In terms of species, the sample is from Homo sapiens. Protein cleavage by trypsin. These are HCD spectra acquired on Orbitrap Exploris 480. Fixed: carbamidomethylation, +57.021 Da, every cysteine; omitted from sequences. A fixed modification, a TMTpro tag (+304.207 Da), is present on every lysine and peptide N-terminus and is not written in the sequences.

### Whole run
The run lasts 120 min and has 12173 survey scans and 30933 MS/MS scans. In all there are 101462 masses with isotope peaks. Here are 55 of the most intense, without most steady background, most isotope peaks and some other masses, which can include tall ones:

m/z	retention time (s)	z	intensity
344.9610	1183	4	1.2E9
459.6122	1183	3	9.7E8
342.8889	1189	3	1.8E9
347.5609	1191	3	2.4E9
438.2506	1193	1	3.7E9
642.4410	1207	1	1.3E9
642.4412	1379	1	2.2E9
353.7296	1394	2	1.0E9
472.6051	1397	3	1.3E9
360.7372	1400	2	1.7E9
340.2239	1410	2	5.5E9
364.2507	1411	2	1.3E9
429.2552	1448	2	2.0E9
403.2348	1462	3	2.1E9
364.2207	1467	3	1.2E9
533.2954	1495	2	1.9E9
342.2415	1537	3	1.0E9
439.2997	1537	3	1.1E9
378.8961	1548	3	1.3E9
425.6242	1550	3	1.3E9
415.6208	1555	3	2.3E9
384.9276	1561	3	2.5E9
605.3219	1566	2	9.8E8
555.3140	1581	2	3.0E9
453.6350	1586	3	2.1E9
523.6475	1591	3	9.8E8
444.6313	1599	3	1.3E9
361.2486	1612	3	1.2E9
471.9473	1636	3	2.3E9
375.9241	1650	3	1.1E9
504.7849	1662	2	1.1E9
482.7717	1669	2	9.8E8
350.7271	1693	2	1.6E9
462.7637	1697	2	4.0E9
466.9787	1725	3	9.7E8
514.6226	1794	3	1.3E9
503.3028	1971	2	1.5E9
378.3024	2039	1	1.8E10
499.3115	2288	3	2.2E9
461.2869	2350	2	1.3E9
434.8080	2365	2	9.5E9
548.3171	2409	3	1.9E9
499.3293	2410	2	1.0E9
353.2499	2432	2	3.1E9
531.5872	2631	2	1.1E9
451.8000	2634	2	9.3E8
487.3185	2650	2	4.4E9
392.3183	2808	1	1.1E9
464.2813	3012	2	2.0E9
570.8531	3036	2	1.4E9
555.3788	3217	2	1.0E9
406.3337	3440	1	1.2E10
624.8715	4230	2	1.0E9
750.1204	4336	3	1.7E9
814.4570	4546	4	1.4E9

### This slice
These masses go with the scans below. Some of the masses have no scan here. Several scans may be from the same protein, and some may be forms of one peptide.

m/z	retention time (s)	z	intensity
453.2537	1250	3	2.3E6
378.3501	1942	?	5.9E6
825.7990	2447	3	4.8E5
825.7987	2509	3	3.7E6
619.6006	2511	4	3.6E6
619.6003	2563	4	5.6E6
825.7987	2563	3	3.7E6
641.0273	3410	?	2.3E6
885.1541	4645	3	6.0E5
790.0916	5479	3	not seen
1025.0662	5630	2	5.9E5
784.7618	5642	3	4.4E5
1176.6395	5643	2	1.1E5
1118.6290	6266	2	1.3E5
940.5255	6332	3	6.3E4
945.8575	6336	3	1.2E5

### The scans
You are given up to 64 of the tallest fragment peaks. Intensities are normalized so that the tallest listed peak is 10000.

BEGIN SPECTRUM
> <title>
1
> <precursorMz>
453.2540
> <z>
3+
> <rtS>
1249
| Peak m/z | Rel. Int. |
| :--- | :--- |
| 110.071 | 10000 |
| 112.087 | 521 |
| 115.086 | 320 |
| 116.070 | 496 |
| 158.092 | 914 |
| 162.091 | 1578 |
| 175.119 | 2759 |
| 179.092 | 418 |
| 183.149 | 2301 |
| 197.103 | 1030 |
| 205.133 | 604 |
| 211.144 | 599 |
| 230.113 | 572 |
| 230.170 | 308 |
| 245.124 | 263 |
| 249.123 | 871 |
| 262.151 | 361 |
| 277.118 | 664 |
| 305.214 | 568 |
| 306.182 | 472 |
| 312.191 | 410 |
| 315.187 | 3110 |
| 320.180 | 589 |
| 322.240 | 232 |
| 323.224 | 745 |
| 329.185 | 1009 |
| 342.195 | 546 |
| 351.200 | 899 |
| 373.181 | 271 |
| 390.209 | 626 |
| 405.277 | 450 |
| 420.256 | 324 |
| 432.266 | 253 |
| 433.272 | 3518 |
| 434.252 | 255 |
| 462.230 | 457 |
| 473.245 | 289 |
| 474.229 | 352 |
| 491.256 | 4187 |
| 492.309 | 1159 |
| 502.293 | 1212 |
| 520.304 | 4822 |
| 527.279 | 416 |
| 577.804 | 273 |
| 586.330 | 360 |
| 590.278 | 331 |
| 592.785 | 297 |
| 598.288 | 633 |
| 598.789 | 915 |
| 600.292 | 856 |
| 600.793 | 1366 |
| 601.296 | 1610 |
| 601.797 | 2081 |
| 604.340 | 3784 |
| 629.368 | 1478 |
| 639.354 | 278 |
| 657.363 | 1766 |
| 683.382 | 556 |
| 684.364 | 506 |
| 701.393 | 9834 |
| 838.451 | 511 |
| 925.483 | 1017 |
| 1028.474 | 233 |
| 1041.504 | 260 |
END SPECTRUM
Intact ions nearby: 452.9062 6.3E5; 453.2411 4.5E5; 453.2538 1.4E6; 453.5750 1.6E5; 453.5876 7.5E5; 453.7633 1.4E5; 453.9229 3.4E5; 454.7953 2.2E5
Best match: QSHPLTQSR
P(correct): 0.99
Fragment assignments: 175.119 (y1), 262.151 (y2), 390.209 (y3), 491.256 (y4), 604.340 (y5), 701.393 (y6), 351.200 (y6(2+)), 838.451 (y7), 925.483 (y8), 433.272 (b1), 520.304 (b2), 657.363 (b3), 329.185 (b3(2+)), 434.252 (b5(2+)), 158.092 (y1-NH3), 245.124 (y2-NH3), 373.181 (y3-NH3), 473.245 (y4-H2O), 474.229 (y4-NH3), 586.330 (y5-H2O), 683.382 (y6-H2O), 684.364 (y6-NH3), 342.195 (y6-H2O(2+)), 502.293 (b2-H2O), 639.354 (b3-H2O), 320.180 (b3-H2O(2+)), 405.277 (a1), 492.309 (a2), 629.368 (a3), 183.149 (PL-CO internal), 211.144 (PL internal), 230.113 (TQ internal), 312.191 (PLT internal), 527.279 (PLTQS internal), 110.071 (H immonium), 112.087 (R-NH3 immonium), 305.214 (cleaved tag)

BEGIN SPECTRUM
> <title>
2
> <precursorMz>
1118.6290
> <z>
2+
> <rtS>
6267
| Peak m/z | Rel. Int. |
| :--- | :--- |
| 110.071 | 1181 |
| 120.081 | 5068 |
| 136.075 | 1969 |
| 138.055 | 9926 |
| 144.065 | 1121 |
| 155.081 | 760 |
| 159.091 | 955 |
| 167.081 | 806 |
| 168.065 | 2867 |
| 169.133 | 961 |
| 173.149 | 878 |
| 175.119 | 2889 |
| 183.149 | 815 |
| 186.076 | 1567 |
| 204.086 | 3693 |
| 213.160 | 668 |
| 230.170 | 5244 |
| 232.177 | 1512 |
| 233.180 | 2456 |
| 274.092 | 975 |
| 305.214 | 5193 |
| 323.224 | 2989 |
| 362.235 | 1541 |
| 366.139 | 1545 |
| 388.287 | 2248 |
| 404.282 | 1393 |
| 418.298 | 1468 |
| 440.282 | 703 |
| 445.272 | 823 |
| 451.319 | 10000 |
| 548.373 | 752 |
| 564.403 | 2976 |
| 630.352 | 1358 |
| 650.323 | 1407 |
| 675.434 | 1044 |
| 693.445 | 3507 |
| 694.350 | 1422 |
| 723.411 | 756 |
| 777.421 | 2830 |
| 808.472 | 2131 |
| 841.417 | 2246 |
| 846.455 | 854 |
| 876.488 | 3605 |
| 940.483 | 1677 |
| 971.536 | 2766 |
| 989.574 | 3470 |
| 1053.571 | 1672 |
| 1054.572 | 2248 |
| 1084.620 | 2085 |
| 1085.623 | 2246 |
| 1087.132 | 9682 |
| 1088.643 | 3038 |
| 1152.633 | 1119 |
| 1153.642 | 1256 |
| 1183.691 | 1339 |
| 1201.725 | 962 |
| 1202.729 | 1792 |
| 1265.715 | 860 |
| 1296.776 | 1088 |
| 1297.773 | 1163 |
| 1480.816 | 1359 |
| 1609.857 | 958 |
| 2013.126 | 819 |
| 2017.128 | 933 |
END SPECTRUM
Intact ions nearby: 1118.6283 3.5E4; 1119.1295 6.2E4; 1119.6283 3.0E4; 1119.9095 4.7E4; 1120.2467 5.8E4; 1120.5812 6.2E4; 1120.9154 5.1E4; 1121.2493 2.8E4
Best match: GM(ox)GGAFVLVLYDEIK
P(correct): 0.65
Alternatives: GM(ox)GGAFVLVLYDELK 0.30
Fragment assignments for the leading candidate: 451.319 (y1), 564.403 (y2), 693.445 (y3), 808.472 (y4), 971.536 (y5), 1084.620 (y6), 1183.691 (y7), 1296.776 (y8), 362.235 (b1), 694.350 (b5), 841.417 (b6), 940.483 (b7), 1053.571 (b8), 1152.633 (b9), 1265.715 (b10), 675.434 (y3-H2O), 445.272 (b2-CH4SO), 630.352 (b5-CH4SO), 777.421 (b6-CH4SO), 876.488 (b7-CH4SO), 989.574 (b8-CH4SO), 1088.643 (b9-CH4SO), 1201.725 (b10-CH4SO), 120.081 (F immonium), 136.075 (Y immonium), 305.214 (cleaved tag), 1085.623 (y6+i), 1153.642 (b9+i), 1297.773 (y8+i)

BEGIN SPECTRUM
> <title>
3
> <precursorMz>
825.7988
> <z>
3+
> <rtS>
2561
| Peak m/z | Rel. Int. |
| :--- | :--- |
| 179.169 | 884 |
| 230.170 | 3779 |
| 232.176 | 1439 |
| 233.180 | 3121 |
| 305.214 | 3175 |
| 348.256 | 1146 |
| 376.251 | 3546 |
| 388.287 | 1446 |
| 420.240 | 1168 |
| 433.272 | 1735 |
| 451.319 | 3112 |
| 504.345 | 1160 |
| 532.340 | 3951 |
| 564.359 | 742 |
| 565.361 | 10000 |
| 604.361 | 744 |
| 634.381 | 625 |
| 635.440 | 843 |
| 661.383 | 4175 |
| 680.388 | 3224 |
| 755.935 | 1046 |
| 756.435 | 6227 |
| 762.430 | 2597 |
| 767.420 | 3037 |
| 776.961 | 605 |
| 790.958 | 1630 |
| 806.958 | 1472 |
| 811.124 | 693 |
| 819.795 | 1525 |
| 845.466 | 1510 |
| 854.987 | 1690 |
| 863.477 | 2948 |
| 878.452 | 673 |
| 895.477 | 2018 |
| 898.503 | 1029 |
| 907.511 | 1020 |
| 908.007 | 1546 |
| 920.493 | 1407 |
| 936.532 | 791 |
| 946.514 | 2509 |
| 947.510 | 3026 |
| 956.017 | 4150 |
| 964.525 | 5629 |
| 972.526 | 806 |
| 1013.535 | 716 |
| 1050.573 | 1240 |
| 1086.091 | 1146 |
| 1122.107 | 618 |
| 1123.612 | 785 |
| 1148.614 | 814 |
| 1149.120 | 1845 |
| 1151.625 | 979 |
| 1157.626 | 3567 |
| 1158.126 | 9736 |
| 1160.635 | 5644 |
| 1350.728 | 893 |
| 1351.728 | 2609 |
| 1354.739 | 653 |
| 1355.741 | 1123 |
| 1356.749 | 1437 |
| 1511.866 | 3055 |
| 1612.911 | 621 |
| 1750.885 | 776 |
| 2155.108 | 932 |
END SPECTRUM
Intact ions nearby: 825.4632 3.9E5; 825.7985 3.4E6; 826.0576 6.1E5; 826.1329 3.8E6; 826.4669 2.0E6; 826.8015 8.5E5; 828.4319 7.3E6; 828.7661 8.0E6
Best match: AGVETTTPSKQSN(deam)NK
P(correct): 0.99
Fragment assignments: 451.319 (y1), 565.361 (y2), 680.388 (y3), 767.420 (y4), 895.477 (y5), 1511.866 (y8), 756.435 (y8(2+)), 1612.911 (y9), 806.958 (y9(2+)), 908.007 (y11(2+)), 972.526 (y12(2+)), 1050.573 (y14(2+)), 376.251 (b1), 433.272 (b2), 532.340 (b3), 661.383 (b4), 762.430 (b5), 863.477 (b6), 964.525 (b7), 1148.614 (b9), 790.958 (b10(2+)), 854.987 (b11(2+)), 898.503 (b12(2+)), 956.017 (b13(2+)), 878.452 (y5-NH3), 845.466 (b6-H2O), 946.514 (b7-H2O), 947.510 (b13-NH3(2+)), 348.256 (a1), 504.345 (a3), 936.532 (a7), 819.795 (parent-H2O(3+)), 305.214 (cleaved tag)

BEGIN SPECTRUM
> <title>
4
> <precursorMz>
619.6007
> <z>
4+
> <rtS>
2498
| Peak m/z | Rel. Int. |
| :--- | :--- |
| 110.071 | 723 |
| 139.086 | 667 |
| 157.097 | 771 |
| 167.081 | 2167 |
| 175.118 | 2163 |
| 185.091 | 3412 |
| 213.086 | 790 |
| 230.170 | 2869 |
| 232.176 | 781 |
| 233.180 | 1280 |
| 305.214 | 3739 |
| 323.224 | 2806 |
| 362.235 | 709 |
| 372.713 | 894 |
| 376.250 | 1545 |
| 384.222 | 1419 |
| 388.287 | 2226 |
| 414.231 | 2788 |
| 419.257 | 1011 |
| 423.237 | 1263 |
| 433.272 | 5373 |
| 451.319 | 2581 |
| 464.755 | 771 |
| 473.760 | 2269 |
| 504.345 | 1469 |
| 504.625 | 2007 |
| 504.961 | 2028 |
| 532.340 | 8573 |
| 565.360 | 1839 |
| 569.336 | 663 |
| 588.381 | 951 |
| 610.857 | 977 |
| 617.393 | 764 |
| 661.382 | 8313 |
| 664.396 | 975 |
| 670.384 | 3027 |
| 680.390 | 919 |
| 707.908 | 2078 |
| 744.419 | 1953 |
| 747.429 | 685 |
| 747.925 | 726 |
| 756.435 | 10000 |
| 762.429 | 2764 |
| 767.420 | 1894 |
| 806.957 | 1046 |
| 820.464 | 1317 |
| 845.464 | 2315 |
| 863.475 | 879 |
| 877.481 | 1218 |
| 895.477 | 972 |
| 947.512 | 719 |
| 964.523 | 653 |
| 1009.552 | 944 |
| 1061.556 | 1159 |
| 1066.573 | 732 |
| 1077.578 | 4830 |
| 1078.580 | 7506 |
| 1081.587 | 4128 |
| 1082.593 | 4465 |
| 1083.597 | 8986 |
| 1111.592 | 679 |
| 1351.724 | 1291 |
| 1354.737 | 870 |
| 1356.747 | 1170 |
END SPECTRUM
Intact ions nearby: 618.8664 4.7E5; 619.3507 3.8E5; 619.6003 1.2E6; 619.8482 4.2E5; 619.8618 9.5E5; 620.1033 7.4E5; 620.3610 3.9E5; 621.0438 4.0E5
Same neutral mass as scan 3, at another charge. Recurring here: scan 3's b7, y1, y2, y3, y4, y5, y8(2+) and y9(2+).
Best match: AGVETTTPSKQSN(deam)NK
P(correct): 0.95
Fragment assignments: 451.319 (y1), 565.360 (y2), 680.390 (y3), 767.420 (y4), 895.477 (y5), 664.396 (y6(2+)), 707.908 (y7(2+)), 756.435 (y8(2+)), 504.625 (y8(3+)), 806.957 (y9(2+)), 376.250 (b1), 433.272 (b2), 532.340 (b3), 661.382 (b4), 762.429 (b5), 863.475 (b6), 964.523 (b7), 747.429 (y8-H2O(2+)), 747.925 (y8-NH3(2+)), 744.419 (b5-H2O), 845.464 (b6-H2O), 504.345 (a3), 157.097 (GV internal), 167.081 (PS-H2O internal), 185.091 (PS internal), 617.393 (PSK internal), 947.512 (PSKQSN(deam) internal), 305.214 (cleaved tag), 504.961 (y8(3+)+i)

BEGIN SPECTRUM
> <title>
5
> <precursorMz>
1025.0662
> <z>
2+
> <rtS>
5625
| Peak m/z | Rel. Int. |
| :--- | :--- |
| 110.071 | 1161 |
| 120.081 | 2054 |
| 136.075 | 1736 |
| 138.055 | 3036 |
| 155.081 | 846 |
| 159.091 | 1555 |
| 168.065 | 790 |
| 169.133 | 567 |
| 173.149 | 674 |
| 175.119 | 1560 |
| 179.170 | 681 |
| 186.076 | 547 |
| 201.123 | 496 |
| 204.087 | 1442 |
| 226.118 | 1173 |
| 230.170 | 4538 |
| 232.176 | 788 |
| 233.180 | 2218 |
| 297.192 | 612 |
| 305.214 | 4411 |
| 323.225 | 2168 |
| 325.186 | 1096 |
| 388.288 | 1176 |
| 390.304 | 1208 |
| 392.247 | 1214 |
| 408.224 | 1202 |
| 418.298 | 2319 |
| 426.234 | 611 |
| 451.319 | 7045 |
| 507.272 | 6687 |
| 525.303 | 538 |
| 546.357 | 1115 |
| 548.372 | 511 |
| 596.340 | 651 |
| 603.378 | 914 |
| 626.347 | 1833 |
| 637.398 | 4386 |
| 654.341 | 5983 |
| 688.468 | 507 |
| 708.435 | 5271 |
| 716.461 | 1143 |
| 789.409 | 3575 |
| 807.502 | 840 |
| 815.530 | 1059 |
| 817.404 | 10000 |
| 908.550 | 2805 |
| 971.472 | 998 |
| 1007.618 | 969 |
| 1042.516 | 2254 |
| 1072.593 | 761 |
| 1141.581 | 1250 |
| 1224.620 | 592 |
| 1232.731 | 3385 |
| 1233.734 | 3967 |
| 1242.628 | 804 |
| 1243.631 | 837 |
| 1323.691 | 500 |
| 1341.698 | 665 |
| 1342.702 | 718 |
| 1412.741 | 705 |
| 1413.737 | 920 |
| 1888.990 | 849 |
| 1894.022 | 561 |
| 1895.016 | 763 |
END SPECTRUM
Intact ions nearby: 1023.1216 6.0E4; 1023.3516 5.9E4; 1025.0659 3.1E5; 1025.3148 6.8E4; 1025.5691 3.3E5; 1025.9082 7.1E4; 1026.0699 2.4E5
Best match: SDFYPGAVTVAWK
P(correct): 0.99
Fragment assignments: 451.319 (y1), 637.398 (y2), 708.435 (y3), 807.502 (y4), 908.550 (y5), 1007.618 (y6), 1232.731 (y9), 392.247 (b1), 507.272 (b2), 654.341 (b3), 817.404 (b4), 971.472 (b6), 1042.516 (b7), 1141.581 (b8), 1242.628 (b9), 1341.698 (b10), 1412.741 (b11), 1224.620 (b9-H2O), 1323.691 (b10-H2O), 626.347 (a3), 789.409 (a4), 155.081 (PG internal), 201.123 (VT internal), 226.118 (PGA internal), 325.186 (PGAV internal), 426.234 (PGAVT internal), 525.303 (PGAVTV internal), 120.081 (F immonium), 136.075 (Y immonium), 159.091 (W immonium), 305.214 (cleaved tag), 1233.734 (y9+i), 1243.631 (b9+i), 1342.702 (b10+i), 1413.737 (b11+i)

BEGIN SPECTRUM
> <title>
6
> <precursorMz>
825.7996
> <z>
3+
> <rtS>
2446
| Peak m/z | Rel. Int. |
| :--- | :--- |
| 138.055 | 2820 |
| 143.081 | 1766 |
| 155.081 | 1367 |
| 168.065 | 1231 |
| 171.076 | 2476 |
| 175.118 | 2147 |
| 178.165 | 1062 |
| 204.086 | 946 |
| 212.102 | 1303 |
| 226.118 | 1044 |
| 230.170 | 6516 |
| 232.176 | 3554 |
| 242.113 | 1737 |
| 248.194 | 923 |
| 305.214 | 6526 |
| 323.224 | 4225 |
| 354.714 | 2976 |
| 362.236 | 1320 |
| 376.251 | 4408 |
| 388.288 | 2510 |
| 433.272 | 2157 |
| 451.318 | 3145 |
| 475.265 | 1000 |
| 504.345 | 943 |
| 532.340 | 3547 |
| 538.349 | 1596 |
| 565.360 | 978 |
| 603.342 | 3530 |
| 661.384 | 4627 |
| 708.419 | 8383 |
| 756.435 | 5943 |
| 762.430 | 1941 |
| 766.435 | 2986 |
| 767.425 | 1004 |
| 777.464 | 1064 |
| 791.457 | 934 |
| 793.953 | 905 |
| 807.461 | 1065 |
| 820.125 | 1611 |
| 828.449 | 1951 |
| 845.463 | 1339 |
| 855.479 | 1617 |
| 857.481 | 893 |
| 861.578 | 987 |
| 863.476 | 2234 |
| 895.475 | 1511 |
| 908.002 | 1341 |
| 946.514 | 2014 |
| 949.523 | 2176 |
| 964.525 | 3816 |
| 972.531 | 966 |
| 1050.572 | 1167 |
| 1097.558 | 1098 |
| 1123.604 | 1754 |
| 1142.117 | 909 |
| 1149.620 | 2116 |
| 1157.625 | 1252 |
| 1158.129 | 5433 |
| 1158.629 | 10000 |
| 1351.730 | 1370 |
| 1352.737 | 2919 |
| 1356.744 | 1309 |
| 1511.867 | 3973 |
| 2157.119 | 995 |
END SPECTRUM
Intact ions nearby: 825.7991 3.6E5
Same precursor as scan 3, but 2 min earlier. A modification may sit on another residue here, which would move the fragments between the two sites. Shared peaks include scan 3's y1, y2, y5, y8, y8(2+), y11(2+), y12(2+) and y14(2+).
Best match: AGVETTTPSKQ(deam)SNNK
P(correct): 0.98
Fragment assignments: 451.318 (y1), 565.360 (y2), 766.435 (y4), 895.475 (y5), 1511.867 (y8), 756.435 (y8(2+)), 857.481 (y10(2+)), 908.002 (y11(2+)), 972.531 (y12(2+)), 1050.572 (y14(2+)), 376.251 (b1), 433.272 (b2), 532.340 (b3), 661.384 (b4), 762.430 (b5), 863.476 (b6), 964.525 (b7), 855.479 (b11(2+)), 845.463 (b6-H2O), 946.514 (b7-H2O), 504.345 (a3), 820.125 (parent-NH3(3+)), 305.214 (cleaved tag)

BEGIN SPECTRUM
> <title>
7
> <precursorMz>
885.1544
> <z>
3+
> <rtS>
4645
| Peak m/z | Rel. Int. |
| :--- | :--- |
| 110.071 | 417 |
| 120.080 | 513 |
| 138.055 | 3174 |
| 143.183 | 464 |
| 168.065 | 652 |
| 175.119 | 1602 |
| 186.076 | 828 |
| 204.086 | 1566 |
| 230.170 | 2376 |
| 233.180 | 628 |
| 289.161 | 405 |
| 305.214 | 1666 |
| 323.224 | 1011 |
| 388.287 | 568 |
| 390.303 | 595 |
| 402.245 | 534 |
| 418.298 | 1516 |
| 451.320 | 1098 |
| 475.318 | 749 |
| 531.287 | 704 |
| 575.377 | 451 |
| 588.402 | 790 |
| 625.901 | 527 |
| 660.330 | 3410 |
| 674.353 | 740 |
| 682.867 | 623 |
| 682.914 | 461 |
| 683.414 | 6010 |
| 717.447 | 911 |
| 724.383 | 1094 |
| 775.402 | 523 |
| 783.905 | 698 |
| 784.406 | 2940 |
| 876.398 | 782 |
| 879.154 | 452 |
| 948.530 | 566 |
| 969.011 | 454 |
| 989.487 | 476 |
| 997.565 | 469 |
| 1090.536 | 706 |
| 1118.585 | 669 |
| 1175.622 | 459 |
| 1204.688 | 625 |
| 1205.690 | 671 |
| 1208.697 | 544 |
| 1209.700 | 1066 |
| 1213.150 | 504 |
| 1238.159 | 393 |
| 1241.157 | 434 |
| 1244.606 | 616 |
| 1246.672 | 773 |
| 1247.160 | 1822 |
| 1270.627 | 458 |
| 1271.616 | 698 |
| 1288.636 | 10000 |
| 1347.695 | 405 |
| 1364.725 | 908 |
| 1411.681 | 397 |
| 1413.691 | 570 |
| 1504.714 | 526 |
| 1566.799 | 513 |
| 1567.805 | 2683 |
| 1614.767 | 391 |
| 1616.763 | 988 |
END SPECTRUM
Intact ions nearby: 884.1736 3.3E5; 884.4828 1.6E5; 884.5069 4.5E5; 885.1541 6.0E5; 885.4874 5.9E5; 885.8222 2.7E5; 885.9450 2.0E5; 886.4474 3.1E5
Best match: LGIEKTDPTTLTDEEINR
P(correct): 0.99
Fragment assignments: 175.119 (y1), 289.161 (y2), 402.245 (y3), 531.287 (y4), 660.330 (y5), 876.398 (y7), 989.487 (y8), 1090.536 (y9), 1288.636 (y11), 1504.714 (y13), 969.011 (y14(2+)), 1118.585 (y17(2+)), 418.298 (b1), 475.318 (b2), 588.402 (b3), 717.447 (b4), 575.377 (b5(2+)), 625.901 (b6(2+)), 683.414 (b7(2+)), 997.565 (b13(2+)), 1270.627 (y11-H2O), 1271.616 (y11-NH3), 390.303 (a1), 879.154 (parent-H2O(3+)), 305.214 (cleaved tag)

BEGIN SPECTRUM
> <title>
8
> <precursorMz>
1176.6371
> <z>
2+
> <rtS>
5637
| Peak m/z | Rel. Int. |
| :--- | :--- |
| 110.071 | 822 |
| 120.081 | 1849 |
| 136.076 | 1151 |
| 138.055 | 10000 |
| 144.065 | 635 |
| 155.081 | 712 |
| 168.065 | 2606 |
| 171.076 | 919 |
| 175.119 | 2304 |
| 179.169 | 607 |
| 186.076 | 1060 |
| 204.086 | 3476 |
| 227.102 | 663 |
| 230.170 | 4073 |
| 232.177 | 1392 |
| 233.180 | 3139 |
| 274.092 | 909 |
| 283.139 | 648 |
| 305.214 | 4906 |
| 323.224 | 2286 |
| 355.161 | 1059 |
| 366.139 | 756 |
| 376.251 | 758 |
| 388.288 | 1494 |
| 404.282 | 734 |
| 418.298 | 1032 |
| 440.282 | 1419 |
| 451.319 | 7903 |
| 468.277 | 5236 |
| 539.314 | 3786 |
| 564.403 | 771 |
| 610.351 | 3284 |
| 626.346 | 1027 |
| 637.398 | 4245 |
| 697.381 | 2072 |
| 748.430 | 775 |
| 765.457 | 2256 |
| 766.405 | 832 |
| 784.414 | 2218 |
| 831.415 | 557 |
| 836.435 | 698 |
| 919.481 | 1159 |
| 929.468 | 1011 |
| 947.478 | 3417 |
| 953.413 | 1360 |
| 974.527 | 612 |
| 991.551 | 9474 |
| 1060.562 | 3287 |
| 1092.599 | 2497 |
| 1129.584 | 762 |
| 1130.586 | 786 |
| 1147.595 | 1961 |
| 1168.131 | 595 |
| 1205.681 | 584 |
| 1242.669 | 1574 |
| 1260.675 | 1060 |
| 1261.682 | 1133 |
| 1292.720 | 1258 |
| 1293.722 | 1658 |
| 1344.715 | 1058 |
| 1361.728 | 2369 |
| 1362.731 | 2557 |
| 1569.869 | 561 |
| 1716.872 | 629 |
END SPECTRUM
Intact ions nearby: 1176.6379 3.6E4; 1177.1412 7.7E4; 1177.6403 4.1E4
Best match: YAASSYLSLTPEQWK
P(correct): 0.99
Fragment assignments: 451.319 (y1), 637.398 (y2), 765.457 (y3), 991.551 (y5), 1092.599 (y6), 1205.681 (y7), 1292.720 (y8), 468.277 (b1), 539.314 (b2), 610.351 (b3), 697.381 (b4), 784.414 (b5), 947.478 (b6), 1060.562 (b7), 1147.595 (b8), 1260.675 (b9), 1361.728 (b10), 748.430 (y3-NH3), 974.527 (y5-NH3), 766.405 (b5-H2O), 929.468 (b6-H2O), 1129.584 (b8-H2O), 1242.669 (b9-H2O), 440.282 (a1), 919.481 (a6), 1168.131 (parent-NH3(2+)), 227.102 (PE internal), 355.161 (PEQ internal), 136.076 (Y immonium), 305.214 (cleaved tag), 1130.586 (b8-H2O+i), 1261.682 (b9+i), 1293.722 (y8+i), 1362.731 (b10+i)

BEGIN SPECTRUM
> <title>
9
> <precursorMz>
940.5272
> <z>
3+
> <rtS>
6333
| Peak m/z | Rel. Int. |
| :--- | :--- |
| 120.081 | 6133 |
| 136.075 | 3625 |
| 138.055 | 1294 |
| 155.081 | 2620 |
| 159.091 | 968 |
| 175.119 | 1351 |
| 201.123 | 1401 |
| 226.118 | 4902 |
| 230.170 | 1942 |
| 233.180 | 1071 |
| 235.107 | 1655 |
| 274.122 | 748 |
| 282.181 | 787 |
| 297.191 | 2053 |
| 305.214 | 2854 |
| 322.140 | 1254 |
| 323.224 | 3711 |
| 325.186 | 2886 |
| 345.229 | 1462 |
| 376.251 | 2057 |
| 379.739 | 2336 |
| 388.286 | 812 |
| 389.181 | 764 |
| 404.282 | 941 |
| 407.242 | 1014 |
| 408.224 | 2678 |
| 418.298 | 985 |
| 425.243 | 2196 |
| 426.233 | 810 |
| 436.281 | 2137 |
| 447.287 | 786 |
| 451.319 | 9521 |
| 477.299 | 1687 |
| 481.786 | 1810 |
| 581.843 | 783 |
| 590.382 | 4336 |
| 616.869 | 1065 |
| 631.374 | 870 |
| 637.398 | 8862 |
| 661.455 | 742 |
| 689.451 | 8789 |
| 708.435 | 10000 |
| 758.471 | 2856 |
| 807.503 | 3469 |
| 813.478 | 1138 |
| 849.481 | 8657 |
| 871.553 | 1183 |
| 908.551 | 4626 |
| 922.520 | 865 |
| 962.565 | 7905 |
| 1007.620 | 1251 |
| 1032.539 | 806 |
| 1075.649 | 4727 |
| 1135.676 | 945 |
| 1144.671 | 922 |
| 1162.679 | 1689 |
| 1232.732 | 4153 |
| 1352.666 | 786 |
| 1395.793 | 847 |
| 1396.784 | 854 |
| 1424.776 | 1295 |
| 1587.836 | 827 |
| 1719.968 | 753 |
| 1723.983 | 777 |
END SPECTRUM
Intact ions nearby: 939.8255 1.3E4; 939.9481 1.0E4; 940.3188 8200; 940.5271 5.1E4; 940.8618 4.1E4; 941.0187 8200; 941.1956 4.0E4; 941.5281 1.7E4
Compared with scan 5, the neutral mass is about 770.44 Da heavier. The peaks in common include scan 5's y1, y2, y3, y4, y5, y6 and y9. Moved by the same mass: scan 5's b1 to 1162.679 (b8 here), b3 to 1424.776 (b10 here), b4 to 1587.836 (b11 here).
Best match: ATLVCLISDFYPGAVTVAWK
P(correct): 0.99
Fragment assignments: 451.319 (y1), 637.398 (y2), 708.435 (y3), 807.503 (y4), 908.551 (y5), 1007.620 (y6), 1135.676 (y8), 1232.732 (y9), 616.869 (y9(2+)), 1395.793 (y10), 376.251 (b1), 477.299 (b2), 590.382 (b3), 689.451 (b4), 849.481 (b5), 962.565 (b6), 1075.649 (b7), 1162.679 (b8), 1424.776 (b10), 1587.836 (b11), 1144.671 (b8-H2O), 661.455 (a4), 1396.784 (a10), 155.081 (PG internal), 201.123 (IS internal), 226.118 (PGA internal), 274.122 (CL internal), 325.186 (PGAV internal), 389.181 (YPGA internal), 426.233 (PGAVT internal), 120.081 (F immonium), 136.075 (Y immonium), 159.091 (W immonium), 305.214 (cleaved tag)

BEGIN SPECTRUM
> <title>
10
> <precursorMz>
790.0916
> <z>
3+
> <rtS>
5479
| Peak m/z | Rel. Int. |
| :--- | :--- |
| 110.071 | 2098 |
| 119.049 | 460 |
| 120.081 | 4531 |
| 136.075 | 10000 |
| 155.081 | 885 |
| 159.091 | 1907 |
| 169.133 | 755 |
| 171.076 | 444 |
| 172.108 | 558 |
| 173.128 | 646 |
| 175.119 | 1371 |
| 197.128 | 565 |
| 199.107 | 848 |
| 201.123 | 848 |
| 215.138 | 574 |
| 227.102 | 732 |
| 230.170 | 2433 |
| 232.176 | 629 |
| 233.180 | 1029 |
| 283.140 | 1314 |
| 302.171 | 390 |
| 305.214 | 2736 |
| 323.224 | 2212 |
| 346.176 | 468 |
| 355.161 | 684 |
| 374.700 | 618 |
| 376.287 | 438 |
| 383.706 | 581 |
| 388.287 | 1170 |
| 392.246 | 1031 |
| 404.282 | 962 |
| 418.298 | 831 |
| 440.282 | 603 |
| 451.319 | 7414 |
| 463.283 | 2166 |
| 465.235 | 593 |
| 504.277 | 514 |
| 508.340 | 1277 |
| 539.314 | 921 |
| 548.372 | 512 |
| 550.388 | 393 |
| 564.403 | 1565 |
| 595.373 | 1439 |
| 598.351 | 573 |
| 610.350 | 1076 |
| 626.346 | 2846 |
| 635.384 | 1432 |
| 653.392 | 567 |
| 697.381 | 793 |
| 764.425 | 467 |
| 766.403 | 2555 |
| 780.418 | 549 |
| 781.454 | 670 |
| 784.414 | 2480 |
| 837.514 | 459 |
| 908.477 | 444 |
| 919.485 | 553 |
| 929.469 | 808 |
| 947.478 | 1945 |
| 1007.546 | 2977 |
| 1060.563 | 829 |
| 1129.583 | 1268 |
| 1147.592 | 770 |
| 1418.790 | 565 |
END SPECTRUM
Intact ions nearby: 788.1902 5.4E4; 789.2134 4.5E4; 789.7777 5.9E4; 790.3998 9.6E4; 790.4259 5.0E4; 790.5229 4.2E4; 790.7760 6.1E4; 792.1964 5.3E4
Relative to scan 8, this peptide measures about 15.99 Da heavier. Recurring here: scan 8's b2, b3, b4, b5, b6, b7, b8 and y1. Shifted by that mass: scan 8's y2 to 653.392, y3 to 781.454, y5 to 1007.546.
Best match: YAASSYLSLTPEQW(ox)K
P(correct): 0.90
Fragment assignments: 451.319 (y1), 653.392 (y2), 781.454 (y3), 1007.546 (y5), 504.277 (y5(2+)), 539.314 (b2), 610.350 (b3), 697.381 (b4), 784.414 (b5), 947.478 (b6), 1060.563 (b7), 1147.592 (b8), 635.384 (y2-H2O), 764.425 (y3-NH3), 766.403 (b5-H2O), 929.469 (b6-H2O), 1129.583 (b8-H2O), 440.282 (a1), 919.485 (a6), 173.128 (LS-CO internal), 197.128 (LT-H2O internal), 199.107 (TP internal), 201.123 (LS internal), 215.138 (LT internal), 227.102 (PE internal), 302.171 (SLT internal), 355.161 (PEQ internal), 136.075 (Y immonium), 159.091 (W immonium), 305.214 (cleaved tag)

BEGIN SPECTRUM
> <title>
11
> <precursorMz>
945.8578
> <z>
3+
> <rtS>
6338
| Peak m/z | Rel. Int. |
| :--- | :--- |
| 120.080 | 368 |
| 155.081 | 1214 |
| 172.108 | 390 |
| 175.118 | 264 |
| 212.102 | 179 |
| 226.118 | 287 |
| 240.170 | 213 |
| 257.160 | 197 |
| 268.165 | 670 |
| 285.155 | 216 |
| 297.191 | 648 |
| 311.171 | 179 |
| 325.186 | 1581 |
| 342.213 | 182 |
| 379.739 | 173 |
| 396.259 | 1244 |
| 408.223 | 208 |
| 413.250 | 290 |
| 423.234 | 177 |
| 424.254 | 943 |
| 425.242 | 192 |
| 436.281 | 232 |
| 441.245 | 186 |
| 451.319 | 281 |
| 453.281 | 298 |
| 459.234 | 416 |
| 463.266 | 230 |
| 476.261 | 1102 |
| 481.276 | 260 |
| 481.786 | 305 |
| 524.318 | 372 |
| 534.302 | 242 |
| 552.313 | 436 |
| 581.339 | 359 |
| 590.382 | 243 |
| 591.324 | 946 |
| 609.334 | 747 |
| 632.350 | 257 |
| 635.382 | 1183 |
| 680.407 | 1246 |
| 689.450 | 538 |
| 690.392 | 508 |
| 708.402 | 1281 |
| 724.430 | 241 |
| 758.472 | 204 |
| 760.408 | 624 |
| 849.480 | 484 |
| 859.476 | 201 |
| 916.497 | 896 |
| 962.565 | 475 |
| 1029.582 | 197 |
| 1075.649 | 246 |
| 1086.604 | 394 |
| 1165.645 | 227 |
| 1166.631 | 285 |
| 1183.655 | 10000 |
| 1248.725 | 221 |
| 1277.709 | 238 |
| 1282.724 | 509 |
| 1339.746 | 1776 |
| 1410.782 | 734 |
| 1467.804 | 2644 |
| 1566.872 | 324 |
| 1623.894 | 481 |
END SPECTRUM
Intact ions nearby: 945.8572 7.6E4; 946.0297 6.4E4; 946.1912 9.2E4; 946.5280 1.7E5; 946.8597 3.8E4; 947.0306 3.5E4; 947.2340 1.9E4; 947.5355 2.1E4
Best match: ATLVCLISDFYPGAVTVAW(ox)K
P(correct): 0.35
Alternatives: ATLVCLISDFYP(ox)GAVTVAWK 0.05
Fragment assignments for the leading candidate: 451.319 (y1), 724.430 (y3), 1248.725 (y9), 590.382 (b3), 689.450 (b4), 849.480 (b5), 962.565 (b6), 1075.649 (b7), 1277.709 (b9), 635.382 (y2-H2O), 120.080 (F immonium)

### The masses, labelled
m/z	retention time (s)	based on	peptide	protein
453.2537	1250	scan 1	QSHPLTQSR	TNS1
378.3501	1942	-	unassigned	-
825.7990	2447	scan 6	AGVETTTPSKQ(deam)SNNK	IGLC2 (or a close relative)
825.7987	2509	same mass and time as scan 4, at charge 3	AGVETTTPSKQSN(deam)NK	IGLC2 (or a close relative)
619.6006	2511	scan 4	AGVETTTPSKQSN(deam)NK	IGLC2 (or a close relative)
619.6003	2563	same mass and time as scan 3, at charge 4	AGVETTTPSKQSN(deam)NK	IGLC2 (or a close relative)
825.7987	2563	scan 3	AGVETTTPSKQSN(deam)NK	IGLC2 (or a close relative)
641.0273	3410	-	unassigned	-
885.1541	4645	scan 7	LGIEKTDPTTLTDEEINR	MTHFD1
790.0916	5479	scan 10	YAASSYLSLTPEQW(ox)K	IGLC2 (or a close relative)
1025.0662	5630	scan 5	SDFYPGAVTVAWK	IGLC2 (or a close relative)
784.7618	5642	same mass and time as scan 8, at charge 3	YAASSYLSLTPEQWK	IGLC2 (or a close relative)
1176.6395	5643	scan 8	YAASSYLSLTPEQWK	IGLC2 (or a close relative)
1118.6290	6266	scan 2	GM(ox)GGAFVLVLYDEIK (I or L uncertain)	SLC25A5 (or a close relative)
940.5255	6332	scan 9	ATLVCLISDFYPGAVTVAWK	IGLC2 (or a close relative)
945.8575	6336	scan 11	ATLVCLISDFYPGAVTVAW(ox)K (only a guess)	IGLC2 (or a close relative), if the peptide is right

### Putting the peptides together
- Scans 3, 4, 5, 6, 8, 9 and 10: 4 peptides of Immunoglobulin lambda constant 2 (IGLC2, P0DOY2). These scans cover residues 24-43 and 51-80 of its 106 residues. Each could also come from a close relative. Scan 11 may belong here too.